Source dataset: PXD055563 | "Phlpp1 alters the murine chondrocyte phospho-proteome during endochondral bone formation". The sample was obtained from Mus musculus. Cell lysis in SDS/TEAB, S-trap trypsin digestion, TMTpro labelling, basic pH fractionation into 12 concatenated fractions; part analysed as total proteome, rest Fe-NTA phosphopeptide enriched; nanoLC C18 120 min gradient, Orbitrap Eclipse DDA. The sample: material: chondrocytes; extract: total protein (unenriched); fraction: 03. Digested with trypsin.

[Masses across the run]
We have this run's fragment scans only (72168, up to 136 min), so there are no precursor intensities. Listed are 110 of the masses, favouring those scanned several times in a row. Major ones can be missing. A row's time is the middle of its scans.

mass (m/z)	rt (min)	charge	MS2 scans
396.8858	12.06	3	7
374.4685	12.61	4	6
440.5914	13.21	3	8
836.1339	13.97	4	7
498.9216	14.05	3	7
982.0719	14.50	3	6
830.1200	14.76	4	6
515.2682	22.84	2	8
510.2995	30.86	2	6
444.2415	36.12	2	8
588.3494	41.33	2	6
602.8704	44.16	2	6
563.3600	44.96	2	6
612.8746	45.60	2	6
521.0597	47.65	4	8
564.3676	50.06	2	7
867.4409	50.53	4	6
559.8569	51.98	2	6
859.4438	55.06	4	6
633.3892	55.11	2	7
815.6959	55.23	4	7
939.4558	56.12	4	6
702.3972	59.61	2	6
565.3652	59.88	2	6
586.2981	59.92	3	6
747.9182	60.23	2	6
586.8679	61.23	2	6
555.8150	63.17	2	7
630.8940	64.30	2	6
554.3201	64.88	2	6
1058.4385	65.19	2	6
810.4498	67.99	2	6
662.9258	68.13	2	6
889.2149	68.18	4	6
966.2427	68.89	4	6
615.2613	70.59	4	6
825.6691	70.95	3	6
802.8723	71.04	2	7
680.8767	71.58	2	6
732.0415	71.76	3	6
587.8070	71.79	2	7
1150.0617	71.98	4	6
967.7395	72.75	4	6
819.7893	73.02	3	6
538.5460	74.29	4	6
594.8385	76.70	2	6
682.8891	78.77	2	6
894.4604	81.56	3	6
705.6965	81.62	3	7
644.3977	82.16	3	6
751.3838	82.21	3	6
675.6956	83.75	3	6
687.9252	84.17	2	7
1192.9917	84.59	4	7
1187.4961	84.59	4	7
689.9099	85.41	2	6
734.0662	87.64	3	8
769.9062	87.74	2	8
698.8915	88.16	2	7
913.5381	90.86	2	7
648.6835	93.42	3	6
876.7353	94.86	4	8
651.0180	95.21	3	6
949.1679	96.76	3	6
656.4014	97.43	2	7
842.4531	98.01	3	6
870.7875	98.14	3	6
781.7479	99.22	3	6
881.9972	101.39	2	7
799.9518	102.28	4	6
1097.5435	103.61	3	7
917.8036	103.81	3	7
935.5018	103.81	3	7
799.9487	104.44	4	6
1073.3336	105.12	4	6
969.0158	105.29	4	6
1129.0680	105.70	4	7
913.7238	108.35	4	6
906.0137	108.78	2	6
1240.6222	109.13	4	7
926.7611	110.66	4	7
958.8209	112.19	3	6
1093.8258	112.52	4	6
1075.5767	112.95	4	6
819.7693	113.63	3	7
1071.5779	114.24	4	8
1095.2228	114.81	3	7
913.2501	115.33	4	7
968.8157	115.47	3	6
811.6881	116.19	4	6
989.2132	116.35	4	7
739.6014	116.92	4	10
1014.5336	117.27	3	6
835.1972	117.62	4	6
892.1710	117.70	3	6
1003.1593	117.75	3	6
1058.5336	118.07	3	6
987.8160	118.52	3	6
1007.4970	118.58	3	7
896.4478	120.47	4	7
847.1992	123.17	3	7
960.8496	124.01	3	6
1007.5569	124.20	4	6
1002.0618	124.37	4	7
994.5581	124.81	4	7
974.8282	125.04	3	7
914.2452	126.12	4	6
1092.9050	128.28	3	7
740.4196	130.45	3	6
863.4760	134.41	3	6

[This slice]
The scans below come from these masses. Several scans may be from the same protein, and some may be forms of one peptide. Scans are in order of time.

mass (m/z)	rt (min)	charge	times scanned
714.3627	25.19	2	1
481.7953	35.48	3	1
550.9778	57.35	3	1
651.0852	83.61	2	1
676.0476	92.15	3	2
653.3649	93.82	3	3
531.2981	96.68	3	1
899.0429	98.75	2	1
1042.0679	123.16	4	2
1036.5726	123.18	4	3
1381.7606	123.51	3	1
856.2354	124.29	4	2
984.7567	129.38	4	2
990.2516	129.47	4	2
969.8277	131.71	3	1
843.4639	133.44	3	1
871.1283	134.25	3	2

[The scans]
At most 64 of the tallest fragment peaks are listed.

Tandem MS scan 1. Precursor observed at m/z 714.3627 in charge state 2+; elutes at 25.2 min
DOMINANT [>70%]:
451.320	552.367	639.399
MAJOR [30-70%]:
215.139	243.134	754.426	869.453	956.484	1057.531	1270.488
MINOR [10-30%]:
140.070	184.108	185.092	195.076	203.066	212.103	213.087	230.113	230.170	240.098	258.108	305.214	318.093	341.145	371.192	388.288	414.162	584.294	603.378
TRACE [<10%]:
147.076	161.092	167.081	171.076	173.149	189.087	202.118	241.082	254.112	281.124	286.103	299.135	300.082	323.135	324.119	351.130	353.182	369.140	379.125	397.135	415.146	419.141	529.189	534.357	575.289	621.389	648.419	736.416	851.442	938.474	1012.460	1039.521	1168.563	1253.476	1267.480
Possible identities: {"LEQTSDDSTK(+304.21)": 0.99}
From: 5'-nucleotidase (Nt5e, Q61503)
Annotated peaks: int TS-CO 161.092; int TS-H2O 171.076; int TS 189.087; int QT-CO 202.118; int SD 203.066; int QT-H2O 212.103; a(2) 215.139; int QT 230.113; int EQ-H2O 240.098; b(2) 243.134; int EQ 258.108; int SDD-H2O 300.082; cleaved tag 305.214; int SDD 318.093; b(3)-H2O 353.182; b(3) 371.192; int TSDD 419.141; y(1) 451.320; y(2)-H2O 534.357; y(2) 552.367; y(8)-H2O²⁺ 584.294; y(3)-H2O 621.389; y(3) 639.399; y(4)-H2O 736.416; y(4) 754.426; y(5)-H2O 851.442; y(5) 869.453; y(6)-H2O 938.474; y(6) 956.484; y(7)-H2O 1039.521; y(7) 1057.531; y(8)-NH3 1168.563

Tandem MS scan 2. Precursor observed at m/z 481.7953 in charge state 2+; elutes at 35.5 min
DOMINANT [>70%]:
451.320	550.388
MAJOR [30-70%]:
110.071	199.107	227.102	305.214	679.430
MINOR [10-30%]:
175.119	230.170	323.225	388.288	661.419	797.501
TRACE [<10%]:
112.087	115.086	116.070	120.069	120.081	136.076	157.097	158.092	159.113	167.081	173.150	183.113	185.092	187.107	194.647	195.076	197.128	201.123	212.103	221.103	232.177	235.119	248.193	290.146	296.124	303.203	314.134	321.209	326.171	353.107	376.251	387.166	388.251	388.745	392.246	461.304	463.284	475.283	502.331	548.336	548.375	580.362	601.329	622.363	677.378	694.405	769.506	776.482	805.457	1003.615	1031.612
Possible identities: not identified

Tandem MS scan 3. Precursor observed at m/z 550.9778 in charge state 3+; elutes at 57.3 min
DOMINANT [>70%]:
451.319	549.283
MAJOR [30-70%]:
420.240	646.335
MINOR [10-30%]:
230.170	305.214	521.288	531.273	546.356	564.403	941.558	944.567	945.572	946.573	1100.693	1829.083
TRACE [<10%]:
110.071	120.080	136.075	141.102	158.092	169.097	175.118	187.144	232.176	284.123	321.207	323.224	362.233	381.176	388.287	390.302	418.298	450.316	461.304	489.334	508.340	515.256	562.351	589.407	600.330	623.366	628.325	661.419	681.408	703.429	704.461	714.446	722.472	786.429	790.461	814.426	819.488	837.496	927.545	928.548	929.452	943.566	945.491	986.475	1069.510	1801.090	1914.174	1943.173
Possible identities: {"(+304.21)-DEPPADGTLK(+304.21)": 0.99}
From: Serine/threonine-protein phosphatase 5 (Ppp5c, Q60676)
Annotated peaks: int PA-CO 141.102; int PA 169.097; int PAD 284.123; cleaved tag 305.214; int PPAD 381.176; b(1) 420.240; y(1) 451.319; a(2) 521.288; b(2)-H2O 531.273; b(2) 549.283; y(2) 564.403; b(3)-H2O 628.325; b(3) 646.335; y(4)-H2O 704.461; y(4) 722.472; a(5) 786.429; b(5) 814.426; y(5)-H2O 819.488; y(5) 837.496; b(6) 929.452; b(7) 986.475; b(8)-H2O 1069.510

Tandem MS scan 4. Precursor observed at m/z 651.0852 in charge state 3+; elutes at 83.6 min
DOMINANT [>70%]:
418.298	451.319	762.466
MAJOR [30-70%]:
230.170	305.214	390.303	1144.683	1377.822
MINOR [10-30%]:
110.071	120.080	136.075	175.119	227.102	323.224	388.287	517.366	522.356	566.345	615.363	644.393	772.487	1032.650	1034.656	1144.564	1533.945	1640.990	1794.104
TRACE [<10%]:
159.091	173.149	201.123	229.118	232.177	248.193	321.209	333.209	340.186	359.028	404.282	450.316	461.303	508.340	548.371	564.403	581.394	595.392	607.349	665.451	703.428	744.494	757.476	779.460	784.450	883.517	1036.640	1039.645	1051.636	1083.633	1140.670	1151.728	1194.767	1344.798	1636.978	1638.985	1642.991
Possible identities: {"(+304.21)-LPELK(+304.21)PVDK(+304.21)": 0.99}
From: ATP-binding cassette sub-family F member 3 (Abcf3, Q8K268)
Annotated peaks: cleaved tag 305.214; y(3)²⁺ 333.209; int PEL 340.186; a(1) 390.303; b(1) 418.298; y(1) 451.319; y(2) 566.345; b(5)²⁺ 595.392; b(3) 644.393; b(4) 757.476; y(4) 762.466; int PELK(+304.21) 772.487; y(5) 1194.767; y(8) 1533.945

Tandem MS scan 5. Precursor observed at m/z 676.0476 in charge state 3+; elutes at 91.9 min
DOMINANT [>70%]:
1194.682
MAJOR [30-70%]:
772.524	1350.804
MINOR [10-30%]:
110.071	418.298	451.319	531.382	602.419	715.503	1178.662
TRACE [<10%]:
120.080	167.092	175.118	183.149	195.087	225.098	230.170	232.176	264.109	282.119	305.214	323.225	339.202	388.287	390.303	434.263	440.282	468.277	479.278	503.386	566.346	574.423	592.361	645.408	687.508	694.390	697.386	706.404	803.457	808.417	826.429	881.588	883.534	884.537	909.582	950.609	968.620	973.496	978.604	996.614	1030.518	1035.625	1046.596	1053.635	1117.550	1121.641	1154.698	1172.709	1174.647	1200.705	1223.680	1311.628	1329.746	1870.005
Possible identities: {"(+304.21)-IIALGHSGFEMDK(+304.21)": 0.99}
From: 5'-nucleotidase (Nt5e, Q61503)
Annotated peaks: H immonium 110.071; F immonium 120.080; int GH-CO 167.092; int GH 195.087; int HS 225.098; int GHS-H2O 264.109; int GHS 282.119; cleaved tag 305.214; a(1) 390.303; b(1) 418.298; y(1) 451.319; a(2) 503.386; b(2) 531.382; y(2) 566.346; a(3) 574.423; b(3) 602.419; a(4) 687.508; y(3) 697.386; b(4) 715.503; b(5) 772.524; y(4)-H2O 808.417; y(4) 826.429; a(6) 881.588; b(6) 909.582; a(7) 968.620; y(5) 973.496; b(7)-H2O 978.604; b(7) 996.614; y(6) 1030.518; b(8)-H2O 1035.625; b(8) 1053.635; y(7) 1117.550; a(9) 1172.709; b(9) 1200.705; y(9) 1311.628; b(10) 1329.746

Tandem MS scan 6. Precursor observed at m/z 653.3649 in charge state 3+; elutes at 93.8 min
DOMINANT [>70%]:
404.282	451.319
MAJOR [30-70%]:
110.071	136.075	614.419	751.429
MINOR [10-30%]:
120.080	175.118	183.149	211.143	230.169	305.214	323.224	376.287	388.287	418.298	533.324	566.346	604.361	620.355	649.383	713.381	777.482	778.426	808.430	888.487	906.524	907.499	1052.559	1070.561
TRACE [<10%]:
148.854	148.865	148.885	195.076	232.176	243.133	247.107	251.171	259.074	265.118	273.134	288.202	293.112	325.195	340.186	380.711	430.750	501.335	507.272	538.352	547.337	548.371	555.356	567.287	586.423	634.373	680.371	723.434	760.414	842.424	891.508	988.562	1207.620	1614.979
Possible identities: {"(+304.21)-VPIYEPLEM(+15.99)DK(+304.21)": 0.99}
From: 5'-nucleotidase (Nt5e, Q61503)
Annotated peaks: Y immonium 136.075; int PI-CO 183.149; int PI 211.143; int LE 243.133; int YE-CO 265.118; int YE 293.112; cleaved tag 305.214; int EPL 340.186; a(1) 376.287; b(1) 404.282; y(1) 451.319; b(2) 501.335; y(2) 566.346; a(3) 586.423; b(3) 614.419; y(3)-CH4SO 649.383; y(3) 713.381; b(4) 777.482; y(4)-CH4SO 778.426; y(4) 842.424; y(5)-CH4SO 891.508; b(5) 906.524; y(6)-CH4SO 988.562; y(6) 1052.559

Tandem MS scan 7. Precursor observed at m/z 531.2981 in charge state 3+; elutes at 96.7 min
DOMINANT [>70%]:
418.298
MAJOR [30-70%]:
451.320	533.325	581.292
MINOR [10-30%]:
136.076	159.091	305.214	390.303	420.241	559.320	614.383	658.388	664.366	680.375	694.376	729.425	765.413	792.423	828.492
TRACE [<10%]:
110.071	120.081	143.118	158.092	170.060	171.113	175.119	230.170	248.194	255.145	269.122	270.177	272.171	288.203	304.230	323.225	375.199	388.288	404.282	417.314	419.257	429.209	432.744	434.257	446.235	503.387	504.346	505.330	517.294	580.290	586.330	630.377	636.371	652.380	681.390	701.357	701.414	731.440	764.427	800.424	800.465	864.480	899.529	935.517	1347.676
Possible identities: {"(+304.21)-DLMQWYK(+304.21)": 0.99}
From: Serine/threonine-protein phosphatase 5 (Ppp5c, Q60676)
Annotated peaks: Y immonium 136.076; W immonium 159.091; cleaved tag 305.214; b(1) 420.241; y(1) 451.320; a(2) 505.330; b(2) 533.325; y(2) 614.383; a(3) 636.371; b(3) 664.366; a(4) 764.427; b(4) 792.423; y(3) 800.465

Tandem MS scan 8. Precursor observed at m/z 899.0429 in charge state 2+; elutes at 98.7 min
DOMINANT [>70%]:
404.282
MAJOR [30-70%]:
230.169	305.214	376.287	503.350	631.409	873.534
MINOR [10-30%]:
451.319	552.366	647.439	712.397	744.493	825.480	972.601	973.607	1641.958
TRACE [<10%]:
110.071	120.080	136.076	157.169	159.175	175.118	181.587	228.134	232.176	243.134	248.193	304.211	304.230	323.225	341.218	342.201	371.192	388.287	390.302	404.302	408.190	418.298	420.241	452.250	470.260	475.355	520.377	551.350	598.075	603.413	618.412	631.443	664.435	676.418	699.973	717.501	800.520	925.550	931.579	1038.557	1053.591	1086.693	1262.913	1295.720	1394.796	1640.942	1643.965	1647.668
Possible identities: {"(+304.21)-VVQLEVLC(+57.02)TK(+304.21)": 0.99}
From: 5'-nucleotidase (Nt5e, Q61503)
Annotated peaks: int VQ 228.134; int LE 243.134; cleaved tag 305.214; int VQL 341.218; int LEV 342.201; int QLE 371.192; a(1) 376.287; b(1) 404.282; y(1) 451.319; int VQLE 470.260; a(2) 475.355; b(2) 503.350; y(2) 552.366; a(3) 603.413; b(3) 631.409; y(3) 712.397; b(4) 744.493; y(4) 825.480; b(5) 873.534; b(6) 972.601; y(6) 1053.591

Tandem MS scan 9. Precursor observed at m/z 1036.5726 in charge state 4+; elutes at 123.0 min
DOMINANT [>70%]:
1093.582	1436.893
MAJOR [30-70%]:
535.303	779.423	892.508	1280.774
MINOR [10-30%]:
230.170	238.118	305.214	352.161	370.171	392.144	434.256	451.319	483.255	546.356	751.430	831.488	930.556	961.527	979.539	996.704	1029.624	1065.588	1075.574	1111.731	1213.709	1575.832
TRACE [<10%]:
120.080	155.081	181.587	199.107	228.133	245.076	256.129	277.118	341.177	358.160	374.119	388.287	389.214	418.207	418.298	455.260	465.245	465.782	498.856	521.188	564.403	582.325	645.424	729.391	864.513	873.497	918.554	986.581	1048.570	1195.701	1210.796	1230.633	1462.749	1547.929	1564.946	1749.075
Possible identities: {"(+304.21)-ETPFLSNPGTNLVFEDEISALQPEVDK(+304.21)LK(+304.21)": 0.99}
From: 5'-nucleotidase (Nt5e, Q61503)
Annotated peaks: F immonium 120.080; int PG 155.081; int TP 199.107; int NL 228.133; int PGT-H2O 238.118; int ED 245.076; int PGT 256.129; int FE 277.118; cleaved tag 305.214; int DEI 358.160; int NPGT 370.171; int EDE 374.119; int FED 392.144; b(1) 434.256; y(1) 451.319; int PGTNL 483.255; y(3)²⁺ 498.856; int FEDE 521.188; b(2) 535.303; y(2) 564.403; int PGTNLV 582.325; a(4) 751.430; b(4) 779.423; a(5) 864.513; int PEVDK(+304.21) 873.497; b(5) 892.508; y(11)²⁺ 918.554; b(6)-H2O 961.527; b(6) 979.539; int PEVDK(+304.21)L 986.581; y(3) 996.704; a(7) 1065.588; b(7)-H2O 1075.574; b(7) 1093.582; y(4) 1111.731; y(5) 1210.796; b(9)-NH3 1230.633; y(7) 1436.893; b(11) 1462.749; y(8)-NH3 1547.929; y(8) 1564.946; b(12) 1575.832; y(10) 1749.075

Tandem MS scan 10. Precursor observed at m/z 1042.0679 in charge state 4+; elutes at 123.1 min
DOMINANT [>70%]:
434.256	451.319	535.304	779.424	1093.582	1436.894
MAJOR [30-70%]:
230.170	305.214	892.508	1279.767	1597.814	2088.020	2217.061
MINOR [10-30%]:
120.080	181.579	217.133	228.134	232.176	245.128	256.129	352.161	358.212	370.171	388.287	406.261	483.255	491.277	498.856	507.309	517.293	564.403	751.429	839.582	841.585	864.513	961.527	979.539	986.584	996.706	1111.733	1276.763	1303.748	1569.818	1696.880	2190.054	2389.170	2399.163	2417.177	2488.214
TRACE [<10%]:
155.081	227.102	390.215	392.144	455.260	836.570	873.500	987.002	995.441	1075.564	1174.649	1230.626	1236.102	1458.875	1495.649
Possible identities: unidentified

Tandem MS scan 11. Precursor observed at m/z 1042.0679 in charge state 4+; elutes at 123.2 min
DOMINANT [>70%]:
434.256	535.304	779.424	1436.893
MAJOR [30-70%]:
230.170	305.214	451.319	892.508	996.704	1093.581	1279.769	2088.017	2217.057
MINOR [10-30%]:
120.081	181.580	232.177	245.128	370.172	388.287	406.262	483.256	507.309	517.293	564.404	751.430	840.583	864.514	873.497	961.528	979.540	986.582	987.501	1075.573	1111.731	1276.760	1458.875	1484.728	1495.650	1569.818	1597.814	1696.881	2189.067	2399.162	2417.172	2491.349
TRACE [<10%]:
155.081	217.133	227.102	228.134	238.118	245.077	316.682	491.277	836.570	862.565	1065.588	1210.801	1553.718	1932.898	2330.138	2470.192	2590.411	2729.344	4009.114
Compared with scan 9, this peptide measures about 21.98 Da heavier. The peaks in common include that scan's b(6), b(7), y(1), y(2), y(3), y(4), y(5) and y(7).
Possible identities: {"(+304.21)-ETPFLSNPGTNLVFEDEISALQPEVDK(+304.21)LK(+304.21) with a sodium ion in place of a proton (+21.982 Da) (unlocalised)": 0.90}
From: 5'-nucleotidase (Nt5e, Q61503)
Annotated peaks: F immonium 120.081; int PG 155.081; int PF-CO 217.133; int PE 227.102; int NL 228.134; int DE 245.077; int PF 245.128; cleaved tag 305.214; int NPGT 370.172; a(1) 406.262; b(1) 434.256; y(1) 451.319; int PGTNL 483.256; a(2) 507.309; b(2)-H2O 517.293; b(2) 535.304; y(2) 564.404; a(4) 751.430; b(4) 779.424; a(5) 864.514; int PEVDK(+304.21) 873.497; b(5) 892.508; b(6)-H2O 961.528; b(6) 979.540; int PEVDK(+304.21)L 986.582; y(3) 996.704; a(7) 1065.588; b(7)-H2O 1075.573; b(7) 1093.581; y(4) 1111.731; y(5) 1210.801; y(7) 1436.893; b(16) 2088.017; a(17) 2189.067; b(17) 2217.057; b(18) 2330.138; b(19)-H2O 2399.162; b(19) 2417.172; b(20)-H2O 2470.192; y(16) 2491.349; y(17) 2590.411; b(22) 2729.344

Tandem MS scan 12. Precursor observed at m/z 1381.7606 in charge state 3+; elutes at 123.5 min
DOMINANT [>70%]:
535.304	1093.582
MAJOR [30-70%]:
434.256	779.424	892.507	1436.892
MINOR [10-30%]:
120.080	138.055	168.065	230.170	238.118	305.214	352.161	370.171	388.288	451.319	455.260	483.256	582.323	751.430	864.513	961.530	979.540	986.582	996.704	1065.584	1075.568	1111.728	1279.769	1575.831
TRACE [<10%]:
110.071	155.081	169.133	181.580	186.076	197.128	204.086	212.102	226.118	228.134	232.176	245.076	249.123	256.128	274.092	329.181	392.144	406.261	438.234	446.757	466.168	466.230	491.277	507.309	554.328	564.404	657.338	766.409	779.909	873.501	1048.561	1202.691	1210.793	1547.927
The same neutral mass as scan 9, at another charge. The peaks in common include scan 9's b(7), b(12), y(1), y(2), y(3), y(4), y(5) and y(7).
Possible identities: {"(+304.21)-ETPFLSNPGTNLVFEDEISALQPEVDK(+304.21)LK(+304.21)": 0.90}
From: 5'-nucleotidase (Nt5e, Q61503)
Annotated peaks: F immonium 120.080; int PG 155.081; int NP 212.102; int QP 226.118; int NL 228.134; int PGT-H2O 238.118; int ED 245.076; int PGT 256.128; cleaved tag 305.214; int TNL 329.181; int NPGT 370.171; int FED 392.144; a(1) 406.261; b(1) 434.256; y(1) 451.319; int PGTNL 483.256; a(2) 507.309; b(2) 535.304; y(2) 564.404; int PGTNLV 582.323; a(4) 751.430; b(4) 779.424; a(5) 864.513; int PEVDK(+304.21) 873.501; b(5) 892.507; b(6)-H2O 961.530; b(6) 979.540; int PEVDK(+304.21)L 986.582; y(3) 996.704; a(7) 1065.584; b(7)-H2O 1075.568; b(7) 1093.582; y(4) 1111.728; y(5) 1210.793; y(7) 1436.892; y(8)-NH3 1547.927; b(12) 1575.831

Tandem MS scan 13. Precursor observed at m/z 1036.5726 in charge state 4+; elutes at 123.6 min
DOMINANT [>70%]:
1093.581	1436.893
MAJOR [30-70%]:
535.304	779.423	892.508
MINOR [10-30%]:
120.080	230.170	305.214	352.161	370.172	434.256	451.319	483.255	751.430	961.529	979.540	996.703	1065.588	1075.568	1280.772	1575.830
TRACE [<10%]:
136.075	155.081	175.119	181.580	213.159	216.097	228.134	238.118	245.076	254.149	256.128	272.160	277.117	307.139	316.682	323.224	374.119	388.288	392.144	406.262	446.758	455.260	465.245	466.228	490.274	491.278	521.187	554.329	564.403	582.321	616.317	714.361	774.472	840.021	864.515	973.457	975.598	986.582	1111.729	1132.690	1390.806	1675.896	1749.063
Same precursor as scan 9. The peaks in common include scan 9's b(7), b(12), y(1), y(2), y(3), y(4), y(7) and y(10).
Possible identities: {"(+304.21)-ETPFLSNPGTNLVFEDEISALQPEVDK(+304.21)LK(+304.21)": 0.90}
From: 5'-nucleotidase (Nt5e, Q61503)
Annotated peaks: F immonium 120.080; int PG 155.081; int LV 213.159; int TN 216.097; int NL 228.134; int PGT-H2O 238.118; int ED 245.076; int ISA-H2O 254.149; int PGT 256.128; int ISA 272.160; int FE 277.117; cleaved tag 305.214; int NPGT 370.172; int EDE 374.119; int FED 392.144; a(1) 406.262; b(1) 434.256; y(1) 451.319; int PGTNL 483.255; int FEDE 521.187; b(2) 535.304; y(2) 564.403; int PGTNLV 582.321; a(4) 751.430; y(8)-NH3²⁺ 774.472; b(4) 779.423; a(5) 864.515; b(5) 892.508; b(6)-H2O 961.529; b(6) 979.540; int PEVDK(+304.21)L 986.582; y(3) 996.703; a(7) 1065.588; b(7)-H2O 1075.568; b(7) 1093.581; y(4) 1111.729; y(7) 1436.893; b(12) 1575.830; y(10) 1749.063

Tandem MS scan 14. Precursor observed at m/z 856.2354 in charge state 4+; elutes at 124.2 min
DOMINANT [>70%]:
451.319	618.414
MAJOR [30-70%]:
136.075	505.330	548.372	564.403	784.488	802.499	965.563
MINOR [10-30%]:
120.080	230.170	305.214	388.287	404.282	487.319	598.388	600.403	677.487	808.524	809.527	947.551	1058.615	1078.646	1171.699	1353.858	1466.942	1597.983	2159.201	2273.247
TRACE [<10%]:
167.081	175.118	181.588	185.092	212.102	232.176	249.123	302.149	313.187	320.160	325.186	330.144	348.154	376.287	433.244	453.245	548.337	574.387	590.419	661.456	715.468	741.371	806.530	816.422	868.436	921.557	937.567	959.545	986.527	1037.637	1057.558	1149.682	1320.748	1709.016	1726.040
Possible identities: {"(+304.21)-VTLPSYLANGGDGFQMIK(+304.21)DELLK(+304.21)": 0.99}
From: 5'-nucleotidase (Nt5e, Q61503)
Annotated peaks: F immonium 120.080; Y immonium 136.075; int PS-H2O 167.081; int PS 185.092; cleaved tag 305.214; int PSY-H2O 330.144; int PSY 348.154; a(1) 376.287; b(1) 404.282; y(1) 451.319; b(2)-H2O 487.319; b(2) 505.330; int K(+304.21)D 548.337; y(2) 564.403; a(3) 590.419; b(3)-H2O 600.403; b(3) 618.414; y(3) 677.487; b(4) 715.468; b(5)-H2O 784.488; b(5) 802.499; y(4) 806.530; y(5) 921.557; a(6) 937.567; b(6)-H2O 947.551; b(6) 965.563; b(7) 1078.646; b(8) 1149.682; b(10) 1320.748; y(6) 1353.858; y(7) 1466.942; y(8) 1597.983; y(9)-NH3 1709.016; y(9) 1726.040; y(14) 2159.201; y(15) 2273.247

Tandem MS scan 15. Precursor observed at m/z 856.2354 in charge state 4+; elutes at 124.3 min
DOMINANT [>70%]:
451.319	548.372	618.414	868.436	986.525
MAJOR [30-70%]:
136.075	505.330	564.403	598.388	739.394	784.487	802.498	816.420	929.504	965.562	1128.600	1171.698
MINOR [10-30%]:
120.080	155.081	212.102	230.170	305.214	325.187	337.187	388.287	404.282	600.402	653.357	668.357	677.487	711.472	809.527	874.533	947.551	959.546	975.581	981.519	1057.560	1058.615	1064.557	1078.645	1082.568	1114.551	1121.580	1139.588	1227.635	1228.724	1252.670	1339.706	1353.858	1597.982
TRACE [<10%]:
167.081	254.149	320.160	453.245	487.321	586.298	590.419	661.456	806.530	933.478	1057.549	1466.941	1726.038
The same precursor as scan 14 and at about the same time. The peaks in common include that scan's y(1), y(2), y(3), y(4), y(6), y(7), y(8) and y(9).
Possible identities: {"(+304.21)-VTLPSYLANGGDGFQMIK(+304.21)DELLK(+304.21)": 0.99}
From: 5'-nucleotidase (Nt5e, Q61503)
Annotated peaks: F immonium 120.080; Y immonium 136.075; cleaved tag 305.214; b(1) 404.282; y(1) 451.319; b(2)-H2O 487.321; b(2) 505.330; y(2) 564.403; a(3) 590.419; b(3)-H2O 600.402; b(3) 618.414; y(3) 677.487; b(5)-H2O 784.487; b(5) 802.498; y(4) 806.530; b(6)-H2O 947.551; b(6) 965.562; b(7) 1078.645; y(6) 1353.858; y(7) 1466.941; y(8) 1597.982; y(9) 1726.038

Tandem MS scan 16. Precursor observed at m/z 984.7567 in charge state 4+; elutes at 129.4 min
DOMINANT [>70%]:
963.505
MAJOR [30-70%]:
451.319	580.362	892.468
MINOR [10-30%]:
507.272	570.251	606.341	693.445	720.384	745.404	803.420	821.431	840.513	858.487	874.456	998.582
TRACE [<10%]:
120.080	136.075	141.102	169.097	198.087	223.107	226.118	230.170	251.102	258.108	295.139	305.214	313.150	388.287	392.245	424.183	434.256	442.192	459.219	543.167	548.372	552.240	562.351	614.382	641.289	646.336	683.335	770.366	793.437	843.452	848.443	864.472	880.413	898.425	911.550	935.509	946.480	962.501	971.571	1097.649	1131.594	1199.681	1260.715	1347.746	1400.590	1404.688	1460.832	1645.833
Possible identities: {"(+304.21)-SDVNTAAPAGSEQLSQGGSDDALLSYVSAFIEK(+304.21)": 0.99}
From: RAD50-interacting protein 1 (Rint1, Q8BZ36)
Annotated peaks: F immonium 120.080; Y immonium 136.075; int AP-CO 141.102; int AP 169.097; int SY-CO 223.107; int PAG 226.118; int SY 251.102; int EQ 258.108; cleaved tag 305.214; int PAGS 313.150; b(1) 392.245; int PAGSE 442.192; y(1) 451.319; b(2) 507.272; y(2)-H2O 562.351; int PAGSEQ 570.251; y(2) 580.362; b(3) 606.341; y(3) 693.445; b(4) 720.384; a(5) 793.437; b(5)-H2O 803.420; b(5) 821.431; y(4) 840.513; a(6) 864.472; b(6)-H2O 874.456; b(6) 892.468; y(5) 911.550; a(7) 935.509; b(7)-NH3 946.480; b(7) 963.505; y(6) 998.582; y(7) 1097.649; b(9) 1131.594; y(8) 1260.715; y(9) 1347.746; b(12) 1404.688; y(10) 1460.832; b(14) 1645.833

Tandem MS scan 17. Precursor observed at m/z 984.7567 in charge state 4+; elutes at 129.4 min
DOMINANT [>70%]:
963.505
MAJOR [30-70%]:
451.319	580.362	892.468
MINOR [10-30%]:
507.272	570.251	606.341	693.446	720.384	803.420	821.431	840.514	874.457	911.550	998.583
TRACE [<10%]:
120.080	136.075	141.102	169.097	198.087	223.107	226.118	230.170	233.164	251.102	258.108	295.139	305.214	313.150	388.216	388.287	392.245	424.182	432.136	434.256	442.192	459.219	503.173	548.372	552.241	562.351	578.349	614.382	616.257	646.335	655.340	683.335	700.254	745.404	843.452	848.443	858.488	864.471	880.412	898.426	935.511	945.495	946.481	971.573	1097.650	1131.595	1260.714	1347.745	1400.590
The same precursor as scan 16 and at about the same time. The peaks in common include scan 16's y(2), y(3), y(4), y(5), y(6), y(7), y(8) and y(9).
Possible identities: {"(+304.21)-SDVNTAAPAGSEQLSQGGSDDALLSYVSAFIEK(+304.21)": 0.99}
From: RAD50-interacting protein 1 (Rint1, Q8BZ36)
Annotated peaks: F immonium 120.080; Y immonium 136.075; int AP-CO 141.102; int AP 169.097; int SY-CO 223.107; int PAG 226.118; int SY 251.102; int EQ 258.108; cleaved tag 305.214; int PAGS 313.150; b(1) 392.245; int PAGSE 442.192; y(1) 451.319; b(2) 507.272; y(2)-H2O 562.351; int PAGSEQ 570.251; a(3) 578.349; y(2) 580.362; b(3) 606.341; y(3) 693.446; b(4) 720.384; b(5)-H2O 803.420; b(5) 821.431; y(4) 840.514; a(6) 864.471; b(6)-H2O 874.457; b(6) 892.468; y(5) 911.550; a(7) 935.511; b(7)-H2O 945.495; b(7)-NH3 946.481; b(7) 963.505; y(6) 998.583; y(7) 1097.650; b(9) 1131.595; y(8) 1260.714; y(9) 1347.745

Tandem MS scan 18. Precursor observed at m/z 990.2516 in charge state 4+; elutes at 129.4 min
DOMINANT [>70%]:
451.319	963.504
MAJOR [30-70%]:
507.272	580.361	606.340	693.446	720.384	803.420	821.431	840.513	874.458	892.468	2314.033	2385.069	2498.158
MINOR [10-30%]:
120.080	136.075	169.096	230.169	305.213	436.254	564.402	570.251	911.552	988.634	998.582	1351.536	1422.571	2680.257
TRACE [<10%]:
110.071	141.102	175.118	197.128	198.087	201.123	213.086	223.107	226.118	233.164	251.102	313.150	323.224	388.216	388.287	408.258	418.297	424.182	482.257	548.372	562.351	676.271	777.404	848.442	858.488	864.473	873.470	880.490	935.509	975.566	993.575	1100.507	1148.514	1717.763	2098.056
Compared with scan 16, this peptide measures about 21.98 Da heavier. The peaks in common include scan 16's b(6), b(7), y(1), y(2), y(3), y(4), y(5) and y(6).
Possible identities: {"(+304.21)-SDVNTAAPAGSEQLSQGGSDDALLSYVSAFIEK(+304.21), carrying a sodium ion in place of a proton (+21.982 Da) at an undetermined site": 0.90}
From: RAD50-interacting protein 1 (Rint1, Q8BZ36)
Annotated peaks: F immonium 120.080; Y immonium 136.075; int AP-CO 141.102; int AP 169.096; int LS 201.123; int SY-CO 223.107; int PAG 226.118; int SY 251.102; cleaved tag 305.213; int PAGS 313.150; y(1) 451.319; b(2) 507.272; y(2)-H2O 562.351; int PAGSEQ 570.251; y(2) 580.361; b(3) 606.340; y(3) 693.446; b(4) 720.384; b(5)-H2O 803.420; b(5) 821.431; y(4) 840.513; a(6) 864.473; b(6)-H2O 874.458; y(13)²⁺ 880.490; b(6) 892.468; y(5) 911.552; a(7) 935.509; b(7) 963.504; y(6) 998.582; y(17) 2098.056; b(21) 2314.033; b(22) 2385.069; b(23) 2498.158; b(25)-H2O 2680.257

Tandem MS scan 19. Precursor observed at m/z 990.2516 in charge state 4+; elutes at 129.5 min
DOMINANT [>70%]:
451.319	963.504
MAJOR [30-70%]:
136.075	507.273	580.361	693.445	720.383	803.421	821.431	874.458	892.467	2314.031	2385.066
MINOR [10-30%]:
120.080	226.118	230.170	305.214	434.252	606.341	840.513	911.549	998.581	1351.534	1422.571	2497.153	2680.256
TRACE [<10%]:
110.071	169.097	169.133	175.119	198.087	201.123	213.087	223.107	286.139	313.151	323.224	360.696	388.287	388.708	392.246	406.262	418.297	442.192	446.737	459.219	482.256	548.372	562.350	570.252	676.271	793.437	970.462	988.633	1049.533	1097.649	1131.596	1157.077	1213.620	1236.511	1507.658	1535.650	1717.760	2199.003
Possible identities: no reliable match

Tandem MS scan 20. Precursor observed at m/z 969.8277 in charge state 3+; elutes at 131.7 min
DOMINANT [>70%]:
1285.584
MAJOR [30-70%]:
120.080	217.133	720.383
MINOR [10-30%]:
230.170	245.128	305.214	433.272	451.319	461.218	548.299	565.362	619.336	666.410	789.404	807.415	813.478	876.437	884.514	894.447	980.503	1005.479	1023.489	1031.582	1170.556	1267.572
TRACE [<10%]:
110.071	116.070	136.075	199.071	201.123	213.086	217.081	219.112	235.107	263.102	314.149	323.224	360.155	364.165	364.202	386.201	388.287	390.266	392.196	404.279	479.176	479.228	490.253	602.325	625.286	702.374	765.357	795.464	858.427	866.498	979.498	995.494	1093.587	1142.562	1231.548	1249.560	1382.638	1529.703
Possible identities: {"(+304.21)-QDATSSEFDPFFSLFAFTNK(+304.21)": 0.99}
From: Elongator complex protein 2 (Elp2, Q91WG4)
Annotated peaks: F immonium 120.080; int SE-H2O 199.071; int SL 201.123; int DP 213.086; int SE 217.081; int PF-CO 217.133; int FA 219.112; int FS 235.107; int PF 245.128; int FD 263.102; cleaved tag 305.214; int FDP 360.155; int PFF 392.196; b(1) 433.272; y(1) 451.319; int SEFD 479.176; int PFFS 479.228; b(2) 548.299; y(2) 565.362; b(3) 619.336; y(3) 666.410; b(4)-H2O 702.374; b(4) 720.383; b(5)-H2O 789.404; y(4)-H2O 795.464; b(5) 807.415; y(4) 813.478; y(5)-H2O 866.498; b(6)-H2O 876.437; y(5) 884.514; b(6) 894.447; a(7) 995.494; b(7)-H2O 1005.479; b(7) 1023.489; y(6) 1031.582; a(8) 1142.562; b(8) 1170.556; b(9)-H2O 1267.572; b(9) 1285.584; b(10) 1382.638; b(11) 1529.703

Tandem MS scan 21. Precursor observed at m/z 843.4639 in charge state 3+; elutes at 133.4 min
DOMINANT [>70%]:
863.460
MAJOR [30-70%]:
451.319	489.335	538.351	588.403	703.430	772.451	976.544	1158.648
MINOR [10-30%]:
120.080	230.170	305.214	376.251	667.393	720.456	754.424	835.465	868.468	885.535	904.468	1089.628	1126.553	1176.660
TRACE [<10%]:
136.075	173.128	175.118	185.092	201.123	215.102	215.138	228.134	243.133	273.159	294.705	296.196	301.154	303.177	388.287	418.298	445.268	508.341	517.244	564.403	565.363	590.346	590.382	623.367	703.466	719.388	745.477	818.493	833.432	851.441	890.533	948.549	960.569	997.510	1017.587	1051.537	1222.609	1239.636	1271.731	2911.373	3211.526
Possible identities: {"(+304.21)-AIVDC(+57.02)IISIIEENSESK(+304.21)": 0.99}
From: Coatomer subunit gamma-1 (Copg1, Q9QZE5)
Annotated peaks: int IS-CO 173.128; int IS 201.123; int VD 215.102; int IE-CO 215.138; int IE 243.133; cleaved tag 305.214; b(1) 376.251; y(1) 451.319; b(2) 489.335; y(2) 538.351; b(3) 588.403; y(3) 667.393; b(4) 703.430; y(4) 754.424; a(5) 835.465; y(5)-NH3 851.441; b(5) 863.460; y(5) 868.468; y(13)-H2O²⁺ 904.468; a(6) 948.549; b(6) 976.544; y(6) 997.510; b(7) 1089.628; y(7) 1126.553; b(8)-H2O 1158.648; b(8) 1176.660; y(8)-NH3 1222.609; y(8) 1239.636; b(9)-H2O 1271.731

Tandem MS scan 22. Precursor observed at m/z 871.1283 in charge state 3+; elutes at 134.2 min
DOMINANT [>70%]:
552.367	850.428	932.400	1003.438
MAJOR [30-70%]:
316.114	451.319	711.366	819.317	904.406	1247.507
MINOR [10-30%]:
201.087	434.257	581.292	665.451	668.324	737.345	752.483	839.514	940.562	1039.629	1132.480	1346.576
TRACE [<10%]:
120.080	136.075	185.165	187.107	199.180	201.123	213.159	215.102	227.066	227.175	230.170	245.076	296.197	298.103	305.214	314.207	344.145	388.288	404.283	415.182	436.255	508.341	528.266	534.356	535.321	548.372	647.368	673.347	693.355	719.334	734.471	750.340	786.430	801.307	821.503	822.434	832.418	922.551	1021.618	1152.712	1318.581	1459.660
Possible identities: {"(+304.21)-EM(+15.99)SC(+47.98)IAEDVIIVTSSLTK(+304.21)": 0.90}
From: Coatomer subunit gamma-1 (Copg1, Q9QZE5)
Annotated peaks: int VI-CO 185.165; int DV-CO 187.107; int II-CO 199.180; int AE 201.087; int VT 201.123; int VI 213.159; int DV 215.102; int ED-H2O 227.066; int II 227.175; int ED 245.076; int IVT-H2O 296.197; int AED-H2O 298.103; cleaved tag 305.214; int IVT 314.207; int AED 316.114; int EDV 344.145; int AEDV 415.182; b(1) 434.257; y(1) 451.319; y(2)-H2O 534.356; y(2) 552.367; b(2) 581.292; y(3) 665.451; b(3) 668.324; y(4)-H2O 734.471; y(4) 752.483; b(4)-H2O 801.307; b(4) 819.317; y(5)-H2O 821.503; y(5) 839.514; a(5) 904.406; y(6)-H2O 922.551; b(5) 932.400; y(6) 940.562; b(6) 1003.438; y(7)-H2O 1021.618; y(7) 1039.629; b(7) 1132.480; y(8) 1152.712; b(8) 1247.507; a(9) 1318.581; b(9) 1346.576; b(10) 1459.660

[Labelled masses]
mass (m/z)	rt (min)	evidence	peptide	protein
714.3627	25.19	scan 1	LEQTSDDSTK(+304.21)	Nt5e
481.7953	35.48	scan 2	unlabelled	-
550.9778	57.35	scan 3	(+304.21)-DEPPADGTLK(+304.21)	Ppp5c
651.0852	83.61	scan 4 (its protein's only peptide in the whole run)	(+304.21)-LPELK(+304.21)PVDK(+304.21)	Abcf3 (rests on one peptide)
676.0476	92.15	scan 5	(+304.21)-IIALGHSGFEMDK(+304.21)	Nt5e
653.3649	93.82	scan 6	(+304.21)-VPIYEPLEM(+15.99)DK(+304.21)	Nt5e
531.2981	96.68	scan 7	(+304.21)-DLMQWYK(+304.21)	Ppp5c
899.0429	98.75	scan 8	(+304.21)-VVQLEVLC(+57.02)TK(+304.21)	Nt5e
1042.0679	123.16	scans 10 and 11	(+304.21)-ETPFLSNPGTNLVFEDEISALQPEVDK(+304.21)LK(+304.21) with a sodium ion in place of a proton (+21.982 Da) (unlocalised)	Nt5e
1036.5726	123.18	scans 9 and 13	(+304.21)-ETPFLSNPGTNLVFEDEISALQPEVDK(+304.21)LK(+304.21)	Nt5e
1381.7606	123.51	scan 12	(+304.21)-ETPFLSNPGTNLVFEDEISALQPEVDK(+304.21)LK(+304.21)	Nt5e
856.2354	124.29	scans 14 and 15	(+304.21)-VTLPSYLANGGDGFQMIK(+304.21)DELLK(+304.21)	Nt5e
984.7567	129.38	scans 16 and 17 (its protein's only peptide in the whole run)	(+304.21)-SDVNTAAPAGSEQLSQGGSDDALLSYVSAFIEK(+304.21)	Rint1 (rests on one peptide)
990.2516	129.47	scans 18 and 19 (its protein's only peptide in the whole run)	(+304.21)-SDVNTAAPAGSEQLSQGGSDDALLSYVSAFIEK(+304.21) + a sodium ion in place of a proton (+21.982 Da) (site open)	Rint1 (rests on one peptide)
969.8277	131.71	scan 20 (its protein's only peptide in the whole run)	(+304.21)-QDATSSEFDPFFSLFAFTNK(+304.21)	Elp2 (rests on one peptide)
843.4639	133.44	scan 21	(+304.21)-AIVDC(+57.02)IISIIEENSESK(+304.21)	Copg1
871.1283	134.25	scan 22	(+304.21)-EM(+15.99)SC(+47.98)IAEDVIIVTSSLTK(+304.21)	Copg1

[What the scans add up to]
- Scans 1, 5, 6, 8, 9, 11, 12, 13, 14 and 15: 6 peptides of 5'-nucleotidase (Nt5e, Q61503). These scans cover residues 43-52, 182-210, 217-229, 471-480, 483-493 and 497-519 of its 576 residues.
- Scans 3 and 7: 2 peptides of Serine/threonine-protein phosphatase 5 (Ppp5c, Q60676). These scans cover residues 17-26 and 193-199 of its 499 residues.
- Scans 21 and 22: 2 peptides of Coatomer subunit gamma-1 (Copg1, Q9QZE5). These scans cover residues 94-111 and 416-432 of its 874 residues.